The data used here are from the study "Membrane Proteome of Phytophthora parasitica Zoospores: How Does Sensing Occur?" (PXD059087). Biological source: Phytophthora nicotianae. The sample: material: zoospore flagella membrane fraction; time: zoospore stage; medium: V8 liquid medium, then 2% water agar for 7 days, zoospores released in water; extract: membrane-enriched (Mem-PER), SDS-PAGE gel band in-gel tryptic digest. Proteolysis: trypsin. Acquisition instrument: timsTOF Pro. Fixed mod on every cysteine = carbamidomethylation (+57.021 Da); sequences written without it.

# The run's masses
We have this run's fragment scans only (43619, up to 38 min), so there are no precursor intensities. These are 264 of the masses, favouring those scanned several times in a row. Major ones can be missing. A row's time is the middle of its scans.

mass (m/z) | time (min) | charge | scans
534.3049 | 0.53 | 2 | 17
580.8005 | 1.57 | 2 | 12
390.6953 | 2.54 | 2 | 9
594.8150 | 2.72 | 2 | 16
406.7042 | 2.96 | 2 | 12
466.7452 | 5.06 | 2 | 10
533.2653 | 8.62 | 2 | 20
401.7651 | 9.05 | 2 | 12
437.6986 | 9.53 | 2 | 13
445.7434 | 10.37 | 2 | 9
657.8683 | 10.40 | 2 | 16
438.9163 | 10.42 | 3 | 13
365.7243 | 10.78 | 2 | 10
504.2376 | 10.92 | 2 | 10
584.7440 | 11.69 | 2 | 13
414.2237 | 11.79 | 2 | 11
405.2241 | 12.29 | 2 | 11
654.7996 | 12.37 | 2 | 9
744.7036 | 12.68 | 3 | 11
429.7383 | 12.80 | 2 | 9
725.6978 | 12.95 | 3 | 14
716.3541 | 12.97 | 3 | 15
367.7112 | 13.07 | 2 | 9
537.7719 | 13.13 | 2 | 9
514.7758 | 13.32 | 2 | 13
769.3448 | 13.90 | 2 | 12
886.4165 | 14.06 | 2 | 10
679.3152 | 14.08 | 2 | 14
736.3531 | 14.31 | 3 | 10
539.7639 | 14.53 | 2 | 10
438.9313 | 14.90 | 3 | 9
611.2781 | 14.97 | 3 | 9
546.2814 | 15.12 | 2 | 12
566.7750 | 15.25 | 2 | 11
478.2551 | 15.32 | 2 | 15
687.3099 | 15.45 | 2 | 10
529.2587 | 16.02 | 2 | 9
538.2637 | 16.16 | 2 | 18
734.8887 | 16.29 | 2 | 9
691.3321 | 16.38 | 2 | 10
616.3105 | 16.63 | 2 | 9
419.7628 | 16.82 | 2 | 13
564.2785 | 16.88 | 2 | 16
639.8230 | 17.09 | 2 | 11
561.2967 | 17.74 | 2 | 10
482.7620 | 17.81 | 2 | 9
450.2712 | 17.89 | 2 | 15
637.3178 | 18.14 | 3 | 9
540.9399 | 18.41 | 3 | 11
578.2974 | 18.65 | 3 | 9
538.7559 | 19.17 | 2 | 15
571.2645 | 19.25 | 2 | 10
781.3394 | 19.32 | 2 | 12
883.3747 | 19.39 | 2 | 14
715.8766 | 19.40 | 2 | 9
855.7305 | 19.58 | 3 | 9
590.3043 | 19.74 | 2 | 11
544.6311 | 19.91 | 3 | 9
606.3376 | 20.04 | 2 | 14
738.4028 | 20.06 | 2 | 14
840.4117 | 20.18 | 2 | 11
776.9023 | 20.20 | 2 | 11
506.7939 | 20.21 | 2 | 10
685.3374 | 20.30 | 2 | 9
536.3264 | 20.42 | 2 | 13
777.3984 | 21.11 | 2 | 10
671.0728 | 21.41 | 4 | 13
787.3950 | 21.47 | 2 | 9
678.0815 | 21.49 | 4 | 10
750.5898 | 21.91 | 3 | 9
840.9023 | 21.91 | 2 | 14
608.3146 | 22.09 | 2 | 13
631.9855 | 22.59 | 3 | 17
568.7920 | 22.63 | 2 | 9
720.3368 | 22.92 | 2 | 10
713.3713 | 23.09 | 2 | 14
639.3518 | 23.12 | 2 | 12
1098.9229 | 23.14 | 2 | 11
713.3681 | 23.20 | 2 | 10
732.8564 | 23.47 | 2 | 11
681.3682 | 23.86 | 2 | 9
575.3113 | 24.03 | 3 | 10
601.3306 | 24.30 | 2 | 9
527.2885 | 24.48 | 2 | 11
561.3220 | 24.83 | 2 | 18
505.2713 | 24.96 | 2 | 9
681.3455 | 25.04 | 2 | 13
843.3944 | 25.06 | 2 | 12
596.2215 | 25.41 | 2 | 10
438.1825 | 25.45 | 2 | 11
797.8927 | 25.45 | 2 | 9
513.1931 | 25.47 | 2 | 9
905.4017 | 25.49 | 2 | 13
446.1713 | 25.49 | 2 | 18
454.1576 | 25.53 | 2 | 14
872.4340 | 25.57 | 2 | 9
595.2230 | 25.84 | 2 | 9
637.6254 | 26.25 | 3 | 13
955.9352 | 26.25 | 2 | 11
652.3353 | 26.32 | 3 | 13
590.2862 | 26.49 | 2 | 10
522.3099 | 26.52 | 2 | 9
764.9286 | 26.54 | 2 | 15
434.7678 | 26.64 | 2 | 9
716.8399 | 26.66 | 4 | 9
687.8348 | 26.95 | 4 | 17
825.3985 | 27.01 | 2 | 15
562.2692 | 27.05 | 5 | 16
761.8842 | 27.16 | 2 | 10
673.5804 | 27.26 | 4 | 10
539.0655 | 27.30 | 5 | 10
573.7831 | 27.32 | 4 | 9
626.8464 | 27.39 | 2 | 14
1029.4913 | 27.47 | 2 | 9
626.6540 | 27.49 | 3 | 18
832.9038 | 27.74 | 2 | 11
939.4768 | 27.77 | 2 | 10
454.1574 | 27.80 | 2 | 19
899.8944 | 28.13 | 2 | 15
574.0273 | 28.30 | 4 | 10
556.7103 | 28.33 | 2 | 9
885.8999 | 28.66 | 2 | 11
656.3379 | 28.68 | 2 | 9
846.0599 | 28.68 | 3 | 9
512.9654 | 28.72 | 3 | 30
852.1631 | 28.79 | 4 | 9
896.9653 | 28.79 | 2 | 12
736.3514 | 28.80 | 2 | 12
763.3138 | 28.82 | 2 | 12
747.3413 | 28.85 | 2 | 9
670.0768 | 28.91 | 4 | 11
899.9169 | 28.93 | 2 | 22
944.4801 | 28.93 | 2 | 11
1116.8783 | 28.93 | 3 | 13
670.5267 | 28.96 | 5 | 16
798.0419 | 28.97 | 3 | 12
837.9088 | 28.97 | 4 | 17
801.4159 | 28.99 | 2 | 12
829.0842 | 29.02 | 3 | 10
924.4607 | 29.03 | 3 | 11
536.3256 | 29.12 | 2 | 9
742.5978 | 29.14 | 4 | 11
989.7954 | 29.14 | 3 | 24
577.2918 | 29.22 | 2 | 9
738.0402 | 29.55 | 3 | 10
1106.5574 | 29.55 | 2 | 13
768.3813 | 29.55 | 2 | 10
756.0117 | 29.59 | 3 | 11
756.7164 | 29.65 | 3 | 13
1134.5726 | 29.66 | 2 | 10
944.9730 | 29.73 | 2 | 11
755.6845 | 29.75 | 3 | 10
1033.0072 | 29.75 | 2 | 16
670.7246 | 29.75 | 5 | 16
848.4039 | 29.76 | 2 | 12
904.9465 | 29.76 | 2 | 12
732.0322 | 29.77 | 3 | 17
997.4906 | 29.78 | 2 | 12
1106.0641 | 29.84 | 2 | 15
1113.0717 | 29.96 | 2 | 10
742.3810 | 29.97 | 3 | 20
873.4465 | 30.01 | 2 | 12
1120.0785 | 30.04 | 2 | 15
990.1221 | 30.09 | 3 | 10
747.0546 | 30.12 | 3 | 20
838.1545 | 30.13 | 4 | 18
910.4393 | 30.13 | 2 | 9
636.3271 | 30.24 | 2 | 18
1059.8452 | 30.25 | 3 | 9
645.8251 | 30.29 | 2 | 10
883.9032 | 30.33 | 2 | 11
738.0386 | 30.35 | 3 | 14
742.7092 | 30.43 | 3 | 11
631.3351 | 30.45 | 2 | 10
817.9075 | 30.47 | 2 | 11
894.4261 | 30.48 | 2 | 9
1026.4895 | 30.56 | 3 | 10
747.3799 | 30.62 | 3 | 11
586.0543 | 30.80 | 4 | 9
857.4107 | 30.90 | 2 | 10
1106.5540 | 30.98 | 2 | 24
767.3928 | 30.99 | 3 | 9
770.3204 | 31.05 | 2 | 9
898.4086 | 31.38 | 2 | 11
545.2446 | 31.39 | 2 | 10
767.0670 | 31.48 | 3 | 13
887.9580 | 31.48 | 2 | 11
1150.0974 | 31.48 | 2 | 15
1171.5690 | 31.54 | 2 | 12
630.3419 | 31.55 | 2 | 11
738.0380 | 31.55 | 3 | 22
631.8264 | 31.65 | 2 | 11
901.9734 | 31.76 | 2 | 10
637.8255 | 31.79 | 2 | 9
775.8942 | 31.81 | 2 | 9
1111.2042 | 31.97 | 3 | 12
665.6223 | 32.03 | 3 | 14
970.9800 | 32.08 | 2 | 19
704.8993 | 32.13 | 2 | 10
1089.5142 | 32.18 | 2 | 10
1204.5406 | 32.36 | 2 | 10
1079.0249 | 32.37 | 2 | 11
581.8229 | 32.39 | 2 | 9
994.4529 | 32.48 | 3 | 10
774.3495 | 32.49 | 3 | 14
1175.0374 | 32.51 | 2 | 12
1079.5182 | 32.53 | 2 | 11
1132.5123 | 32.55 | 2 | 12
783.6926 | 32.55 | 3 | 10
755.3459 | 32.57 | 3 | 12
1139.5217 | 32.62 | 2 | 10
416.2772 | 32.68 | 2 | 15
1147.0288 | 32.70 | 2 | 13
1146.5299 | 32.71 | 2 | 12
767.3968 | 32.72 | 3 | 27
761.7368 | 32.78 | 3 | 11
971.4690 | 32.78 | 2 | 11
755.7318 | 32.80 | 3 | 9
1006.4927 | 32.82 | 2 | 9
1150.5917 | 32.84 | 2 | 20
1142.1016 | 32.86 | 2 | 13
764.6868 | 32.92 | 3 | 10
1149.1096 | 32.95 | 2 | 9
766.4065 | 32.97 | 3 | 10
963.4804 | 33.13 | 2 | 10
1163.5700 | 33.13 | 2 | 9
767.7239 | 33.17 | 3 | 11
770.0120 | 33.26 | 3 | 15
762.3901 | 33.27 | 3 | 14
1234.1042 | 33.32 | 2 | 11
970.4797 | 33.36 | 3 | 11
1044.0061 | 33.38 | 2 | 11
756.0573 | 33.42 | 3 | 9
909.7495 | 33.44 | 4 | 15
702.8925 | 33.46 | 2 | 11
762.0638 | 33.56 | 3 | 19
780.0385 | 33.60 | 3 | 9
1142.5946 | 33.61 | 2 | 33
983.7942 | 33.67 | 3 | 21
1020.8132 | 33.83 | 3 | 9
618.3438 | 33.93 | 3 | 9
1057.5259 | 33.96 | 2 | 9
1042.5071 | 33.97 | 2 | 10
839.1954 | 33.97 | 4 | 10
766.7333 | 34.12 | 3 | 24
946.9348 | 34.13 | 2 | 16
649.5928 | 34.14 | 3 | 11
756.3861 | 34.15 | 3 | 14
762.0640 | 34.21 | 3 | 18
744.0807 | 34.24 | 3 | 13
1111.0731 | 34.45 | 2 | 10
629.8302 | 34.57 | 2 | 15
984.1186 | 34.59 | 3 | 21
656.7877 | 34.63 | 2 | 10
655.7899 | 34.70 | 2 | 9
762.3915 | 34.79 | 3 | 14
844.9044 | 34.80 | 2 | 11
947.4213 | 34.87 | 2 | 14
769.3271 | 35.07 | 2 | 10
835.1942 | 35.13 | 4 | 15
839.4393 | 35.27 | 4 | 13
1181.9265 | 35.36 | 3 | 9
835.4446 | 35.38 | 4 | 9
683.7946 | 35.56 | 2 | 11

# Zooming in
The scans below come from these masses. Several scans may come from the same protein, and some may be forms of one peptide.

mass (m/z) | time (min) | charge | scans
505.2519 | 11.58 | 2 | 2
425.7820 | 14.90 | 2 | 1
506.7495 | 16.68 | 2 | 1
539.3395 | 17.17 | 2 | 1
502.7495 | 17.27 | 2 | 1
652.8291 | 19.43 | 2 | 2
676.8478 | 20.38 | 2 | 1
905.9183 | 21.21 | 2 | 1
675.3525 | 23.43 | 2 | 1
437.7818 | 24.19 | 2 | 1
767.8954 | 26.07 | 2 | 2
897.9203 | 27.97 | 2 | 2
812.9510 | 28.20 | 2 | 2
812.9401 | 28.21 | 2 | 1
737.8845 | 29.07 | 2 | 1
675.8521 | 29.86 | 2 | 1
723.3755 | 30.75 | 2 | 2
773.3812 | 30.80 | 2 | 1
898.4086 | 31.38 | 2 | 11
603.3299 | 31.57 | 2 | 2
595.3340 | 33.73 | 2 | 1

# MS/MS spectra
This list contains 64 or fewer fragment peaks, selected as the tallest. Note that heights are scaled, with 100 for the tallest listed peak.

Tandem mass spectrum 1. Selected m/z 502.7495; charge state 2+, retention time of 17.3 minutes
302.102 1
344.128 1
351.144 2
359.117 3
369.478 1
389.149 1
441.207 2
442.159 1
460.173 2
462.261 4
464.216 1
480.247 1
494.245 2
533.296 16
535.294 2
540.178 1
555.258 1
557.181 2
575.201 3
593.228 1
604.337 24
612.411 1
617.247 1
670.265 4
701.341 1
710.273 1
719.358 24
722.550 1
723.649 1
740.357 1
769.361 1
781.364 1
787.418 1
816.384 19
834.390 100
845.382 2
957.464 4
Peptide matches:
  GLDDAADSLK - 99%
Protein: Bacterial Pleckstrin homology domain-containing protein (AM587_10010340, A0A0W8D560)
Interpreted peaks: 834.390 is y8, 604.337 is y6, 719.358 is y7, 816.384 is y8-H2O, 533.296 is y5, 462.261 is y4, 494.245 is p-NH3(2+), 302.102 is int. DDA, 701.341 is y7-H2O

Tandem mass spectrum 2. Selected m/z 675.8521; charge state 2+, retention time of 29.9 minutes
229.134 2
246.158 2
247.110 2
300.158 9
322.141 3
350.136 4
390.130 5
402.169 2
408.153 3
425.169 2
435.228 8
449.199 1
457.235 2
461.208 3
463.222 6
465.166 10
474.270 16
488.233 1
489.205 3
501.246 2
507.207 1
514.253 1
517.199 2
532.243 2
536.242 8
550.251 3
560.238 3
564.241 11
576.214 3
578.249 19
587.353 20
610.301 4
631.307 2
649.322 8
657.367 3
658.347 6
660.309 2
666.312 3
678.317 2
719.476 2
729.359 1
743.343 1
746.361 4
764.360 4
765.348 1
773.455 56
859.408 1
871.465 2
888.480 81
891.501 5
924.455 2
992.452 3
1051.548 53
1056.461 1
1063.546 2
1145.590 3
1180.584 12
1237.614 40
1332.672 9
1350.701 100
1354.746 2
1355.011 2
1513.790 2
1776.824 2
Peptide matches:
  IGEYDVSIDIAR - 99%
Protein: Bacterial Pleckstrin homology domain-containing protein (AM587_10010340, A0A0W8D560)
Interpreted peaks: 1350.701 is p, 888.480 is y8, 773.455 is y7, 1051.548 is y9, 1237.614 is y11, 587.353 is y5, 578.249 is b5, 474.270 is y4, 1180.584 is y10, 465.166 is int. GEYD, 300.158 is b3, 435.228 is a4, 463.222 is b4, 764.360 is b7, 350.136 is int. GEY, 610.301 is y11-H2O(2+), 560.238 is b5-H2O, 992.452 is b9, 550.251 is a5, 657.367 is y6-NH3, 871.465 is y8-NH3, 229.134 is y2-NH3, 246.158 is y2

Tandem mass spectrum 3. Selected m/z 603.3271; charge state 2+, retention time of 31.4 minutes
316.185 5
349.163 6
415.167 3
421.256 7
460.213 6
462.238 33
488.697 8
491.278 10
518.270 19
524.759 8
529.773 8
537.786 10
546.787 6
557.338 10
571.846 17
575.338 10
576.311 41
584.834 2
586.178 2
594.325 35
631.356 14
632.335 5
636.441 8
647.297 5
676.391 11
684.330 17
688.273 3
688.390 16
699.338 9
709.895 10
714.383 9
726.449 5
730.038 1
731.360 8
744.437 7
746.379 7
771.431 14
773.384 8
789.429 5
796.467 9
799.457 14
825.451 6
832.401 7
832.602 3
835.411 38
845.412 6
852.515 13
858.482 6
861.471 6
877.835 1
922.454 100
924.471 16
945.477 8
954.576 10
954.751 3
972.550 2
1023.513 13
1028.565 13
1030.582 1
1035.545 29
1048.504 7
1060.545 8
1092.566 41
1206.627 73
Peptide matches:
  IGLSM(ox)ILDAEK - 99%
Protein: cysteine synthase (AM587_10000281, A0A0W8C8V7)
Interpreted peaks: 922.454 is y8, 1092.566 is y10, 594.325 is p-H2O(2+), 1035.545 is y9, 518.270 is b5, 688.390 is y6, 631.356 is b6, 771.431 is y7-CH4SO, 1028.565 is y10-CH4SO, 537.786 is y10-H2O(2+), 744.437 is b7, 546.787 is y10(2+)

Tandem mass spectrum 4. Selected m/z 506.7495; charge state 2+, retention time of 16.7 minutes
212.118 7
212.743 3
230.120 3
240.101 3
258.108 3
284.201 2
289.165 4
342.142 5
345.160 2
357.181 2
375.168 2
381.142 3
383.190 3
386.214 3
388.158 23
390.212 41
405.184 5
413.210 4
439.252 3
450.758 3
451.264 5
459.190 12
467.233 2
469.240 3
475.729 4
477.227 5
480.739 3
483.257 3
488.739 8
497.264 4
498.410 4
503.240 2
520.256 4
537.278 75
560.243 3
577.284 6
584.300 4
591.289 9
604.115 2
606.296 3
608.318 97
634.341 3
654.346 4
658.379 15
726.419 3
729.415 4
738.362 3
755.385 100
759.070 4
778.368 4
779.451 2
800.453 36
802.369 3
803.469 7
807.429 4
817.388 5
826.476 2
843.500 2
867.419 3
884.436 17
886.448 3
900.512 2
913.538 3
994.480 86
Peptide matches:
  QEFAFTNR - 99%
Protein: Bacterial Pleckstrin homology domain-containing protein (AM587_10010340, A0A0W8D560)
Interpreted peaks: 755.385 is y6, 608.318 is y5, 537.278 is y4, 390.212 is y3, 388.158 is b3-NH3, 884.436 is y7, 459.190 is b4-NH3, 591.289 is y5-NH3, 405.184 is b3, 520.256 is y4-NH3, 289.165 is y2, 867.419 is y7-NH3, 258.108 is b2, 738.362 is y6-NH3, 240.101 is b2-H2O, 467.233 is int. FAFT

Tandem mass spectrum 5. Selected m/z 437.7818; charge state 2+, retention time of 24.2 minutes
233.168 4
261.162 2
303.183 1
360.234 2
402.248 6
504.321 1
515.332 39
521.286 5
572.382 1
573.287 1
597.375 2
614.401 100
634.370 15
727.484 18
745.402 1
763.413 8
Peptide matches:
  FIVIVQR - 98%
Protein: phospholipase D (AM587_10001098, A0A0W8C4M6)
Interpreted peaks: 614.401 is y5, 515.332 is y4, 727.484 is y6, 402.248 is y3, 233.168 is a2, 597.375 is y5-NH3, 360.234 is b3, 261.162 is b2, 303.183 is y2, 572.382 is b5

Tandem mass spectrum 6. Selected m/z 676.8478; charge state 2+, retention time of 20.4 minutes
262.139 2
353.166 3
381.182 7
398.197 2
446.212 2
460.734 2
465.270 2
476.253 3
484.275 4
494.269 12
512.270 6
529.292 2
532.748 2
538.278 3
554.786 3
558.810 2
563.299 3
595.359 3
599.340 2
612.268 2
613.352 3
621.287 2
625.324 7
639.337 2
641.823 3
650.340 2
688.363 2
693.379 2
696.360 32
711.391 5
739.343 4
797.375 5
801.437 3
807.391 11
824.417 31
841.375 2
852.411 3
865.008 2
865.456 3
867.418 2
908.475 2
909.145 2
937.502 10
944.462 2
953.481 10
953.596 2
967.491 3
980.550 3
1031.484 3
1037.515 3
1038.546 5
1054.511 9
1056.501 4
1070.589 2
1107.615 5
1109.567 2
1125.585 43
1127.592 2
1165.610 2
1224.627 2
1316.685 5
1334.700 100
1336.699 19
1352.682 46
Peptide matches:
  QVSTLQASYLDK - 90%
Protein: Ras-related protein Rab-21 (AM588_10009689, A0A0W8DPK7)
Interpreted peaks: 1125.585 is y10, 696.360 is y6, 824.417 is y7, 807.391 is y7-NH3, 937.502 is y8, 625.324 is y5, 512.270 is b5-NH3, 1038.546 is y9, 538.278 is y4, 563.299 is y10(2+), 554.786 is y10-NH3(2+), 529.292 is b5, 639.337 is b6-H2O, 262.139 is y2, 460.734 is y8-NH3(2+), 398.197 is b4-H2O, 1224.627 is y11

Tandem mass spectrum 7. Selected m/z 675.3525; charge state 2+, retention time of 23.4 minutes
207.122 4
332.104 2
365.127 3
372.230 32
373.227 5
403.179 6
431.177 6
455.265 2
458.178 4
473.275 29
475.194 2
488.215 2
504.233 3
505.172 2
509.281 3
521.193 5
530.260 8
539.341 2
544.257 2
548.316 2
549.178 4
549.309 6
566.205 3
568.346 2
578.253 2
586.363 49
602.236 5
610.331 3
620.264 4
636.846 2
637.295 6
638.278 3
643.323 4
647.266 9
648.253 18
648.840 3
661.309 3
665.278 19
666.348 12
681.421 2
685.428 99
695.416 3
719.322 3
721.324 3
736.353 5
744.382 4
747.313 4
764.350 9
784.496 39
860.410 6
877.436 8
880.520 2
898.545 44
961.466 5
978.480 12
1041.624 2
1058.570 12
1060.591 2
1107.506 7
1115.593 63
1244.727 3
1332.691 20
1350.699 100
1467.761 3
Peptide matches:
  SFGCNVVLTPGAK - 99%
Protein: cysteine synthase (AM587_10000281, A0A0W8C8V7)
Interpreted peaks: 685.428 is y7, 1115.593 is y11, 586.363 is y6, 898.545 is y9, 784.496 is y8, 372.230 is y4, 473.275 is y5, 665.278 is b6, 648.253 is b6-NH3, 666.348 is p-H2O(2+), 978.480 is b9, 1058.570 is y10, 764.350 is b7, 647.266 is b6-H2O, 877.436 is b8, 431.177 is int. GCNV, 860.410 is b8-NH3, 961.466 is b9-NH3, 736.353 is a7, 747.313 is b7-NH3, 549.178 is b5-NH3, 566.205 is b5, 568.346 is y6-H2O, 455.265 is y5-H2O, 332.104 is int. GCN, 880.520 is y9-H2O

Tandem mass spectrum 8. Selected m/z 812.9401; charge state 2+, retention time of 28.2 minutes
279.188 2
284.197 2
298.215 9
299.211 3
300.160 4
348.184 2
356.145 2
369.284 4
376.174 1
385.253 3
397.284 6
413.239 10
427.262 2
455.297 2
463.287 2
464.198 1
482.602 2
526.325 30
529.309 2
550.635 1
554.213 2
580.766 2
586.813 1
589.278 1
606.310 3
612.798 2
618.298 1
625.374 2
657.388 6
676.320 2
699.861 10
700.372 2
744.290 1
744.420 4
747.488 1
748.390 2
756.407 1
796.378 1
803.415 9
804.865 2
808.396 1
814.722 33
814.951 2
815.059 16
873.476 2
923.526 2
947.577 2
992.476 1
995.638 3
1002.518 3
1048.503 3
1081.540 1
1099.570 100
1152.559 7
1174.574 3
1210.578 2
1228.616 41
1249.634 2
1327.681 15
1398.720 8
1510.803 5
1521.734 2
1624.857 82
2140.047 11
Peptide matches:
  IIAVEPEESPVLSGGK - 99%
Protein: a variant or close relative of cysteine synthase (AM587_10000281, A0A0W8C8V7)
Interpreted peaks: 1099.570 is y11, 1228.616 is y12, 526.325 is b5, 1327.681 is y13, 699.861 is y14(2+), 413.239 is int. IAVE, 298.215 is b3, 1398.720 is y14, 657.388 is y7, 397.284 is b4, 744.420 is y8, 300.160 is int. AVE, 1002.518 is y10, 356.145 is int. EPE, 284.197 is int. IAV, 873.476 is y9, 756.407 is y15(2+)

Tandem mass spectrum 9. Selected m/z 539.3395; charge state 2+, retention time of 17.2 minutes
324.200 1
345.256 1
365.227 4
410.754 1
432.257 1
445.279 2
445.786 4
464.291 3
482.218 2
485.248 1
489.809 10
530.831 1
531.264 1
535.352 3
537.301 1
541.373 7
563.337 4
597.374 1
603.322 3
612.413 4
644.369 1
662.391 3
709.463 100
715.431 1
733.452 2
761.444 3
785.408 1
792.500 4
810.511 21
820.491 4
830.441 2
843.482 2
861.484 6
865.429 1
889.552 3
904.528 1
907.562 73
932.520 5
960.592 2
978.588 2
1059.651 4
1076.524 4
Peptide matches:
  VAPTPAPVVVK - 99%
Protein: Uncharacterized protein (AM587_10013608, A0A0W8CD44)
Interpreted peaks: 709.463 is y7, 907.562 is y9, 810.511 is y8, 489.809 is y10(2+), 541.373 is y5, 612.413 is y6, 792.500 is y8-H2O, 889.552 is y9-H2O, 464.291 is int. PAPVV, 960.592 is y10-H2O, 978.588 is y10, 445.279 is y9-H2O(2+), 345.256 is y3, 537.301 is b6, 530.831 is p-NH3(2+)

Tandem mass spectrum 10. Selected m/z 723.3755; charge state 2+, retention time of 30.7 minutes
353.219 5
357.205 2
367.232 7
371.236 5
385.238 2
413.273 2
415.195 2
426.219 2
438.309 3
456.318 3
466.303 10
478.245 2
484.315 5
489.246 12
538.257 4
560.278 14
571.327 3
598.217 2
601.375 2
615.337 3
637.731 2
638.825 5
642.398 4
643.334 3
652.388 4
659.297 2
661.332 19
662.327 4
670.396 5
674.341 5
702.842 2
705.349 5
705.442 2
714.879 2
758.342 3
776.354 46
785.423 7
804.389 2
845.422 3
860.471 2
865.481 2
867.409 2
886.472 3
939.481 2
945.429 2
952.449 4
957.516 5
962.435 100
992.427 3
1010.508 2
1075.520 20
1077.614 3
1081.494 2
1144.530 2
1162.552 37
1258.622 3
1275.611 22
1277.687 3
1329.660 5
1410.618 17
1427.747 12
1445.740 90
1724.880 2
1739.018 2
Peptide matches:
  VALSLWDTAGQER - 99%
Protein: Ras-related protein Rab-21 (AM588_10009689, A0A0W8DPK7)
Interpreted peaks: 962.435 is y8, 1445.740 is p, 776.354 is y7, 1162.552 is y10, 1075.520 is y9, 661.332 is y6, 560.278 is y5, 489.246 is y4, 466.303 is b5-H2O, 785.423 is b7, 670.396 is b6, 371.236 is b4, 957.516 is b9, 484.315 is b5, 353.219 is b4-H2O, 1329.660 is y12-NH3, 652.388 is b6-H2O, 642.398 is a6, 538.257 is y9(2+), 886.472 is b8, 456.318 is a5, 758.342 is y7-H2O, 1258.622 is y11-NH3, 1144.530 is y10-H2O, 939.481 is b9-H2O, 415.195 is y3-NH3

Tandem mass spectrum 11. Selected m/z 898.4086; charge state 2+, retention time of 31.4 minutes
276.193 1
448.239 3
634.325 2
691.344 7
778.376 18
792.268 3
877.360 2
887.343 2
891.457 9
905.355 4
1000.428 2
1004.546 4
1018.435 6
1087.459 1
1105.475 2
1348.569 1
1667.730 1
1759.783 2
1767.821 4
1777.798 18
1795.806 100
Peptide matches: none found

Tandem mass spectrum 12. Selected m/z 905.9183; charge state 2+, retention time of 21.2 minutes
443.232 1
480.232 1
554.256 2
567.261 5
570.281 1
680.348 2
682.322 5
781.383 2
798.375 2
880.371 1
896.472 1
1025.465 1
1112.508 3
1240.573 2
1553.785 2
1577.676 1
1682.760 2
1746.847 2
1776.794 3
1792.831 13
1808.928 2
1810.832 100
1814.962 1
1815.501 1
Peptide matches:
  QSLNQQSDETLSWM(ox)K - 99%
Protein: Bacterial Pleckstrin homology domain-containing protein (AM587_10010340, A0A0W8D560)
Interpreted peaks: 1810.832 is p, 567.261 is y4, 682.322 is b6-NH3, 1112.508 is y9, 1682.760 is y14, 798.375 is y13(2+), 554.256 is b5-NH3, 680.348 is y5, 1240.573 is y10, 781.383 is y6, 480.232 is y3, 443.232 is b4, 1025.465 is y8

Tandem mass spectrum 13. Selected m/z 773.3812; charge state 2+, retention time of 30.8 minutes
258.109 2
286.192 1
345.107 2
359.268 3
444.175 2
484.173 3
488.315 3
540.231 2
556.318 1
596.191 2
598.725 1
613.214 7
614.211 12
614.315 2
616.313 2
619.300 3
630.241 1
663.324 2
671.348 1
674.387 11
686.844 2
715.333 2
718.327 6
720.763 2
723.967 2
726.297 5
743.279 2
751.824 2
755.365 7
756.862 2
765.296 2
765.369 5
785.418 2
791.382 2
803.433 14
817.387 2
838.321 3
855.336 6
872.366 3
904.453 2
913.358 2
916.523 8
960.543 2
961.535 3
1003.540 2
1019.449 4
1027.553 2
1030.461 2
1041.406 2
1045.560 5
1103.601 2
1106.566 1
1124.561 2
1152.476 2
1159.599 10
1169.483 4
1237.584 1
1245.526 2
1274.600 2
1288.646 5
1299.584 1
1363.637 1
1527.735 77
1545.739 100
Peptide matches:
  QEENELEWELVK - 99%
Protein: Bacterial Pleckstrin homology domain-containing protein (AM587_10010340, A0A0W8D560)
Interpreted peaks: 1545.739 is p, 803.433 is y6, 674.387 is y5, 1159.599 is y9, 916.523 is y7, 613.214 is b5-NH3, 855.336 is b7-NH3, 726.297 is b6-NH3, 1288.646 is y10, 1045.560 is y8, 1169.483 is b9-H2O, 872.366 is b7, 359.268 is y3, 484.173 is b4-NH3, 488.315 is y4, 1027.553 is y8-H2O, 1041.406 is b8-NH3, 785.418 is y6-H2O, 258.109 is b2, 630.241 is b5

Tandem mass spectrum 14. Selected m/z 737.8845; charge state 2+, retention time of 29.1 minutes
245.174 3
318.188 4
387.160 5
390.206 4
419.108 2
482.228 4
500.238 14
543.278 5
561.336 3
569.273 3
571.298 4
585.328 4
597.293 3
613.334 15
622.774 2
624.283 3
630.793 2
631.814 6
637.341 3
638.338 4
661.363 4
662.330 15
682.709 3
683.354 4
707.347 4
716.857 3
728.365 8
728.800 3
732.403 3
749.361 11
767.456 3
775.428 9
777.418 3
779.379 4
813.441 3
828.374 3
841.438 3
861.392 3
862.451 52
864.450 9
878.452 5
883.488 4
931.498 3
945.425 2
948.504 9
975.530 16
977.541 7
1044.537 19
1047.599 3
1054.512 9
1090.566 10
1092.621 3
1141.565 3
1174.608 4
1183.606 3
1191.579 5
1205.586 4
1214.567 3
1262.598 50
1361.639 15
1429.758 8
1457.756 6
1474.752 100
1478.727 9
Peptide matches:
  IVGDDISICIAGNK - 99%
Protein: Ras-related protein Rab-21 (AM588_10009689, A0A0W8DPK7)
Interpreted peaks: 862.451 is y8, 1262.598 is y12, 975.530 is y9, 662.330 is y6, 613.334 is b6, 500.238 is b5, 1090.566 is y10, 775.428 is y7, 631.814 is y12(2+), 482.228 is b5-H2O, 585.328 is a6, 1205.586 is y11, 813.441 is b8

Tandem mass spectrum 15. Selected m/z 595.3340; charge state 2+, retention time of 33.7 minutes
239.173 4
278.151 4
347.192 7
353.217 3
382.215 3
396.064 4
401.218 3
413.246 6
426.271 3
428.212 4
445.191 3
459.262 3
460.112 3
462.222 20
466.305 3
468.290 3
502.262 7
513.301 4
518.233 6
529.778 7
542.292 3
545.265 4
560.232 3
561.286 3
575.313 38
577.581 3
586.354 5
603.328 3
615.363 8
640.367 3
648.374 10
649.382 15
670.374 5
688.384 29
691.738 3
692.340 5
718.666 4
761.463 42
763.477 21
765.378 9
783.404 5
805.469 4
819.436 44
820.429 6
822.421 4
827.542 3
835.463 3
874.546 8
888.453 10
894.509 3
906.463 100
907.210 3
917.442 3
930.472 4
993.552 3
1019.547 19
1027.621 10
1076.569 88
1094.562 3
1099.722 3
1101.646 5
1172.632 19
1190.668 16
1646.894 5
Compared with scan 3, this peptide measures about 15.99 Da lighter. Recurring here: that scan's y6. Moved by the same mass: scan 3's b6 to 615.363, y8 to 906.463, y9 to 1019.547, y10 to 1076.569.
Peptide matches:
  IGLSMILDAEK - 99%
Protein: cysteine synthase (AM587_10000281, A0A0W8C8V7)
Interpreted peaks: 906.463 is y8, 1076.569 is y10, 819.436 is y7, 575.313 is y5, 688.384 is y6, 462.222 is y4, 1019.547 is y9, 888.453 is y8-H2O, 615.363 is b6, 529.778 is y10-H2O(2+), 502.262 is b5, 347.192 is y3, 670.374 is y6-H2O, 445.191 is y4-NH3, 401.218 is y7-H2O(2+), 353.217 is b4-H2O
Likely interfering peptide: AGDALLVLSAMK, charge 2, m/z 594.84; its peaks: 428.212 is b5, 640.367 is b7, 648.374 is y6, 761.463 is y7, 874.546 is y8

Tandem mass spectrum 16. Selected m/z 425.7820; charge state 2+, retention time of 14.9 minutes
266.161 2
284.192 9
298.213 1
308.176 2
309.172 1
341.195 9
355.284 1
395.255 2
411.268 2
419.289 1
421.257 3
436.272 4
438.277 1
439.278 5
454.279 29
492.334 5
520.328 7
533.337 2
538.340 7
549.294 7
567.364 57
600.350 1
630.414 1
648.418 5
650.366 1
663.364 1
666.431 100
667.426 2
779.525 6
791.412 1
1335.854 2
Peptide matches:
  ALVLLGHK - 99%
Protein: Bacterial Pleckstrin homology domain-containing protein (AM587_10010340, A0A0W8D560)
Interpreted peaks: 666.431 is y6, 567.364 is y5, 454.279 is y4, 341.195 is y3, 779.525 is y7, 436.272 is y4-H2O, 421.257 is int. LLGH, 266.161 is y2-H2O

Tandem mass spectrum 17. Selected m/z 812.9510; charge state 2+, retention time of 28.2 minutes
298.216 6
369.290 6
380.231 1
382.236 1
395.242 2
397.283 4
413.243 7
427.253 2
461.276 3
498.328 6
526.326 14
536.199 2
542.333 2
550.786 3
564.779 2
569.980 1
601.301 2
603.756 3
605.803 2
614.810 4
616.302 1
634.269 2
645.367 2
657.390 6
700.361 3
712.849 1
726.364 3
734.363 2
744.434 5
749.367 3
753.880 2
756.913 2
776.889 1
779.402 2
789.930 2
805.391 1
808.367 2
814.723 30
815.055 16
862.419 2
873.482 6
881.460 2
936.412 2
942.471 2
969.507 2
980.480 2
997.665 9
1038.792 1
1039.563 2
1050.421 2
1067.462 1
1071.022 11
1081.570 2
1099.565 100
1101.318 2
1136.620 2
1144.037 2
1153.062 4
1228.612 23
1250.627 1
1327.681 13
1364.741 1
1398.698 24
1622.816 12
Same precursor as scan 8 and at about the same time. Recurring here: that scan's b5, y7, y8, y9, y11, y12, y13 and y14.
Peptide matches:
  IIAVEPEESPVLSGGK - 99%
Protein: a variant or close relative of cysteine synthase (AM587_10000281, A0A0W8C8V7)
Interpreted peaks: 1099.565 is y11, 1398.698 is y14, 1228.612 is y12, 526.326 is b5, 1327.681 is y13, 413.243 is int. IAVE, 873.482 is y9, 298.216 is b3, 369.290 is a4, 657.390 is y7, 498.328 is a5, 744.434 is y8, 614.810 is y12(2+), 397.283 is b4, 461.276 is y5, 542.333 is y6-H2O, 1081.570 is y11-H2O, 881.460 is b8, 605.803 is y12-H2O(2+), 1364.741 is b13

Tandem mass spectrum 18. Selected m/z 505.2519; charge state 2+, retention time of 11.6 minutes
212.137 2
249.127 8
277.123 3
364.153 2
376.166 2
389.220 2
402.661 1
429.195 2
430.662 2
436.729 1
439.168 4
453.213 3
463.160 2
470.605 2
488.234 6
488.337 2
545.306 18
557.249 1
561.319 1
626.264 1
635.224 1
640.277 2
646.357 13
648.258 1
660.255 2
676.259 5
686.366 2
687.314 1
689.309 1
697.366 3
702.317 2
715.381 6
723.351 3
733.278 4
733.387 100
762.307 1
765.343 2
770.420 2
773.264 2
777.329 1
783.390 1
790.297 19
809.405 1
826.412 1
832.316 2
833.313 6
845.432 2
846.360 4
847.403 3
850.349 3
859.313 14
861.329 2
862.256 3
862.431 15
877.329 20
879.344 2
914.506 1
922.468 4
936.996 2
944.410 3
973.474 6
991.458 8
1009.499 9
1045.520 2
Peptide matches:
  FESTGVVDR - 99%
Protein: Bacterial Pleckstrin homology domain-containing protein (AM587_10010340, A0A0W8D560)
Interpreted peaks: 733.387 is y7, 545.306 is y5, 862.431 is y8, 646.357 is y6, 1009.499 is p, 249.127 is a2, 715.381 is y7-H2O, 277.123 is b2, 389.220 is y3, 364.153 is b3

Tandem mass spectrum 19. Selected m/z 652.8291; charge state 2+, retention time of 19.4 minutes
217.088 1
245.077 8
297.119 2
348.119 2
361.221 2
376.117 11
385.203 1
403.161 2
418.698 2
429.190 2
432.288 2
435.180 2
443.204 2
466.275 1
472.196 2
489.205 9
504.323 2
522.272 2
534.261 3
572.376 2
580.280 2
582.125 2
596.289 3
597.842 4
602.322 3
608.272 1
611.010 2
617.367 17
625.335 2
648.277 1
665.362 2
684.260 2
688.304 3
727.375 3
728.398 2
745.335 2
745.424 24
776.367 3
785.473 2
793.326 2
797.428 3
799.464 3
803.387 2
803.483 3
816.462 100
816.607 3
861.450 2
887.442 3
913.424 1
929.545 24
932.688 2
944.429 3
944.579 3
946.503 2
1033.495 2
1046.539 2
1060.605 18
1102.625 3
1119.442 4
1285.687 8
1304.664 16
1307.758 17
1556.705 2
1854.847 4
Peptide matches:
  DEMIAQNAALTK - 99%
Protein: Uncharacterized protein (AM587_10013608, A0A0W8CD44)
Interpreted peaks: 816.462 is y8, 929.545 is y9, 745.424 is y7, 1060.605 is y10, 617.367 is y6, 1304.664 is p, 376.117 is b3, 489.205 is b4, 245.077 is b2, 688.304 is b6, 944.429 is b9, 728.398 is y7-NH3, 432.288 is y4, 348.119 is a3

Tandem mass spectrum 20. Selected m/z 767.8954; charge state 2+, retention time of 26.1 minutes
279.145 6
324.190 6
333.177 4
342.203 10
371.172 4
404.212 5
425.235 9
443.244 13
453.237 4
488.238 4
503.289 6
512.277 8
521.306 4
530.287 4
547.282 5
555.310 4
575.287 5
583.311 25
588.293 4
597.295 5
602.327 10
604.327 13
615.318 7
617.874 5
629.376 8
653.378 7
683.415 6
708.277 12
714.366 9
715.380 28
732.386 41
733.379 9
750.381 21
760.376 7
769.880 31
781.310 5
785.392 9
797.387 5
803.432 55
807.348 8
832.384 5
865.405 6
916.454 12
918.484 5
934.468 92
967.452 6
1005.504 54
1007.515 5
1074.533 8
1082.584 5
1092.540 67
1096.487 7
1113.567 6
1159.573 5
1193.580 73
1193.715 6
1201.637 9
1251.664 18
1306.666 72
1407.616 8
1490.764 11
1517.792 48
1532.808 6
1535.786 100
Peptide matches:
  EVITSAMAQTVAEGK - 99%
Protein: Bacterial Pleckstrin homology domain-containing protein (AM587_10010340, A0A0W8D560)
Interpreted peaks: 934.468 is y9, 1193.580 is y12, 1306.666 is y13, 1092.540 is y11, 803.432 is y8, 1005.504 is y10, 732.386 is y7, 583.311 is b6-H2O, 443.244 is b4, 604.327 is y6, 916.454 is y9-H2O, 342.203 is b3, 785.392 is b8-H2O, 425.235 is b4-H2O, 714.366 is y7-H2O, 512.277 is b5-H2O, 1074.533 is y11-H2O, 503.289 is y5, 324.190 is b3-H2O, 1113.567 is b11-H2O, 404.212 is y4, 597.295 is y12(2+), 530.287 is b5, 333.177 is y3, 588.293 is y12-H2O(2+)

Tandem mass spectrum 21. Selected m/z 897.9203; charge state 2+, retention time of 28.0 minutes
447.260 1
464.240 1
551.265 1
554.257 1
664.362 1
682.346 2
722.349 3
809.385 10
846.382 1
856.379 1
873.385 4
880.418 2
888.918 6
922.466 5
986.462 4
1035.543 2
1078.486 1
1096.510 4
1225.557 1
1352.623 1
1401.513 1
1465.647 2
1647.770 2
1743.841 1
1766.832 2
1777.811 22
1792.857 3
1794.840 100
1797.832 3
Relative to scan 12, this peptide measures about 16.00 Da lighter. Shifted by that mass: that scan's y3 to 464.240, y4 to 551.265, y9 to 1096.510.
Peptide matches:
  QSLNQQSDETLSWMK - 90%
Protein: Bacterial Pleckstrin homology domain-containing protein (AM587_10010340, A0A0W8D560)
Interpreted peaks: 1794.840 is p, 888.918 is p-H2O(2+), 1096.510 is y9, 1078.486 is y9-H2O, 554.257 is b5-NH3, 551.265 is y4, 1352.623 is y11, 464.240 is y3

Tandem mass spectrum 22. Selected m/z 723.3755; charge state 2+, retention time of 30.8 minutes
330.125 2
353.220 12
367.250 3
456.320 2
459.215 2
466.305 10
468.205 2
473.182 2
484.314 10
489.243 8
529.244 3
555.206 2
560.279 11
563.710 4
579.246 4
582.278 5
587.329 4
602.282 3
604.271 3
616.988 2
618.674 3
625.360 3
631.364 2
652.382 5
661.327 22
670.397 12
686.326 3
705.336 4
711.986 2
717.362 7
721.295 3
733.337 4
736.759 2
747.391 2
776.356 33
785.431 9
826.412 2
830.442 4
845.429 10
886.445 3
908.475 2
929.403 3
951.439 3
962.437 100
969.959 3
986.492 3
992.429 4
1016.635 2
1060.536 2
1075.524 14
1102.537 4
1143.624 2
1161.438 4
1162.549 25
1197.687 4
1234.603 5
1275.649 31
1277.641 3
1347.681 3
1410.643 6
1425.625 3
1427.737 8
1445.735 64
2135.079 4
Same precursor as scan 10 and at about the same time. Recurring here: that scan's b7, y4, y5, y6, y7, y8, y9 and y10.
Peptide matches:
  VALSLWDTAGQER - 99%
Protein: Ras-related protein Rab-21 (AM588_10009689, A0A0W8DPK7)
Interpreted peaks: 962.437 is y8, 1445.735 is p, 776.356 is y7, 1275.649 is y11, 1162.549 is y10, 661.327 is y6, 1075.524 is y9, 353.220 is b4-H2O, 670.397 is b6, 560.279 is y5, 484.314 is b5, 466.305 is b5-H2O, 785.431 is b7, 489.243 is y4, 652.382 is b6-H2O, 456.320 is a5

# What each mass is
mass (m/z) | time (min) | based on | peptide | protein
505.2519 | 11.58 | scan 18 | FESTGVVDR | Bacterial Pleckstrin homology domain-containing protein (A0A0W8D560)
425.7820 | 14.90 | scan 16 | ALVLLGHK | Bacterial Pleckstrin homology domain-containing protein (A0A0W8D560)
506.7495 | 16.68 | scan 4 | QEFAFTNR | Bacterial Pleckstrin homology domain-containing protein (A0A0W8D560)
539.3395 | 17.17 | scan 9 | VAPTPAPVVVK | Uncharacterized protein (A0A0W8CD44)
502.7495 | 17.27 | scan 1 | GLDDAADSLK | Bacterial Pleckstrin homology domain-containing protein (A0A0W8D560)
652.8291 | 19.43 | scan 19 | DEMIAQNAALTK | Uncharacterized protein (A0A0W8CD44)
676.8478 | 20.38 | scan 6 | QVSTLQASYLDK | Ras-related protein Rab-21 (A0A0W8DPK7)
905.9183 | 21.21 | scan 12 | QSLNQQSDETLSWM(ox)K | Bacterial Pleckstrin homology domain-containing protein (A0A0W8D560)
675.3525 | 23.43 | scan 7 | SFGCNVVLTPGAK | cysteine synthase (A0A0W8C8V7)
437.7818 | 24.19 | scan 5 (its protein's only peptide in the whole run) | FIVIVQR | phospholipase D (A0A0W8C4M6) (rests on one peptide)
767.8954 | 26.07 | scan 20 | EVITSAMAQTVAEGK | Bacterial Pleckstrin homology domain-containing protein (A0A0W8D560)
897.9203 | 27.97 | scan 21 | QSLNQQSDETLSWMK | Bacterial Pleckstrin homology domain-containing protein (A0A0W8D560)
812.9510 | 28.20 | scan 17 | IIAVEPEESPVLSGGK | a variant or close relative of cysteine synthase (A0A0W8C8V7)
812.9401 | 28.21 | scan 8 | IIAVEPEESPVLSGGK | a variant or close relative of cysteine synthase (A0A0W8C8V7)
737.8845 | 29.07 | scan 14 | IVGDDISICIAGNK | Ras-related protein Rab-21 (A0A0W8DPK7)
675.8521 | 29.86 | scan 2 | IGEYDVSIDIAR | Bacterial Pleckstrin homology domain-containing protein (A0A0W8D560)
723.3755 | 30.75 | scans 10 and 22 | VALSLWDTAGQER | Ras-related protein Rab-21 (A0A0W8DPK7)
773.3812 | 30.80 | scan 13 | QEENELEWELVK | Bacterial Pleckstrin homology domain-containing protein (A0A0W8D560)
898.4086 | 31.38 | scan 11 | unknown | -
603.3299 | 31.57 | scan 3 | IGLSM(ox)ILDAEK | cysteine synthase (A0A0W8C8V7)
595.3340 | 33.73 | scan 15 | IGLSMILDAEK | cysteine synthase (A0A0W8C8V7)

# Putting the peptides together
- Scans 1, 2, 4, 12, 13, 16, 18, 20 and 21: 8 peptides of Bacterial Pleckstrin homology domain-containing protein (AM587_10010340, A0A0W8D560). These scans cover residues 101-112, 145-154, 186-200, 271-278, 310-318, 349-368 and 386-400 of its 430 residues.
- Scans 3, 7, 8, 15 and 17: 3 peptides of cysteine synthase (AM587_10000281, A0A0W8C8V7) or of its close relatives.
- Scans 6, 10, 14 and 22: 3 peptides of Ras-related protein Rab-21 (AM588_10009689, A0A0W8DPK7). These scans cover residues 37-48, 57-69 and 109-122 of its 385 residues.
- Scans 9 and 19: 2 peptides of Uncharacterized protein (AM587_10013608, A0A0W8CD44). These scans cover residues 49-59 and 107-118 of its 127 residues.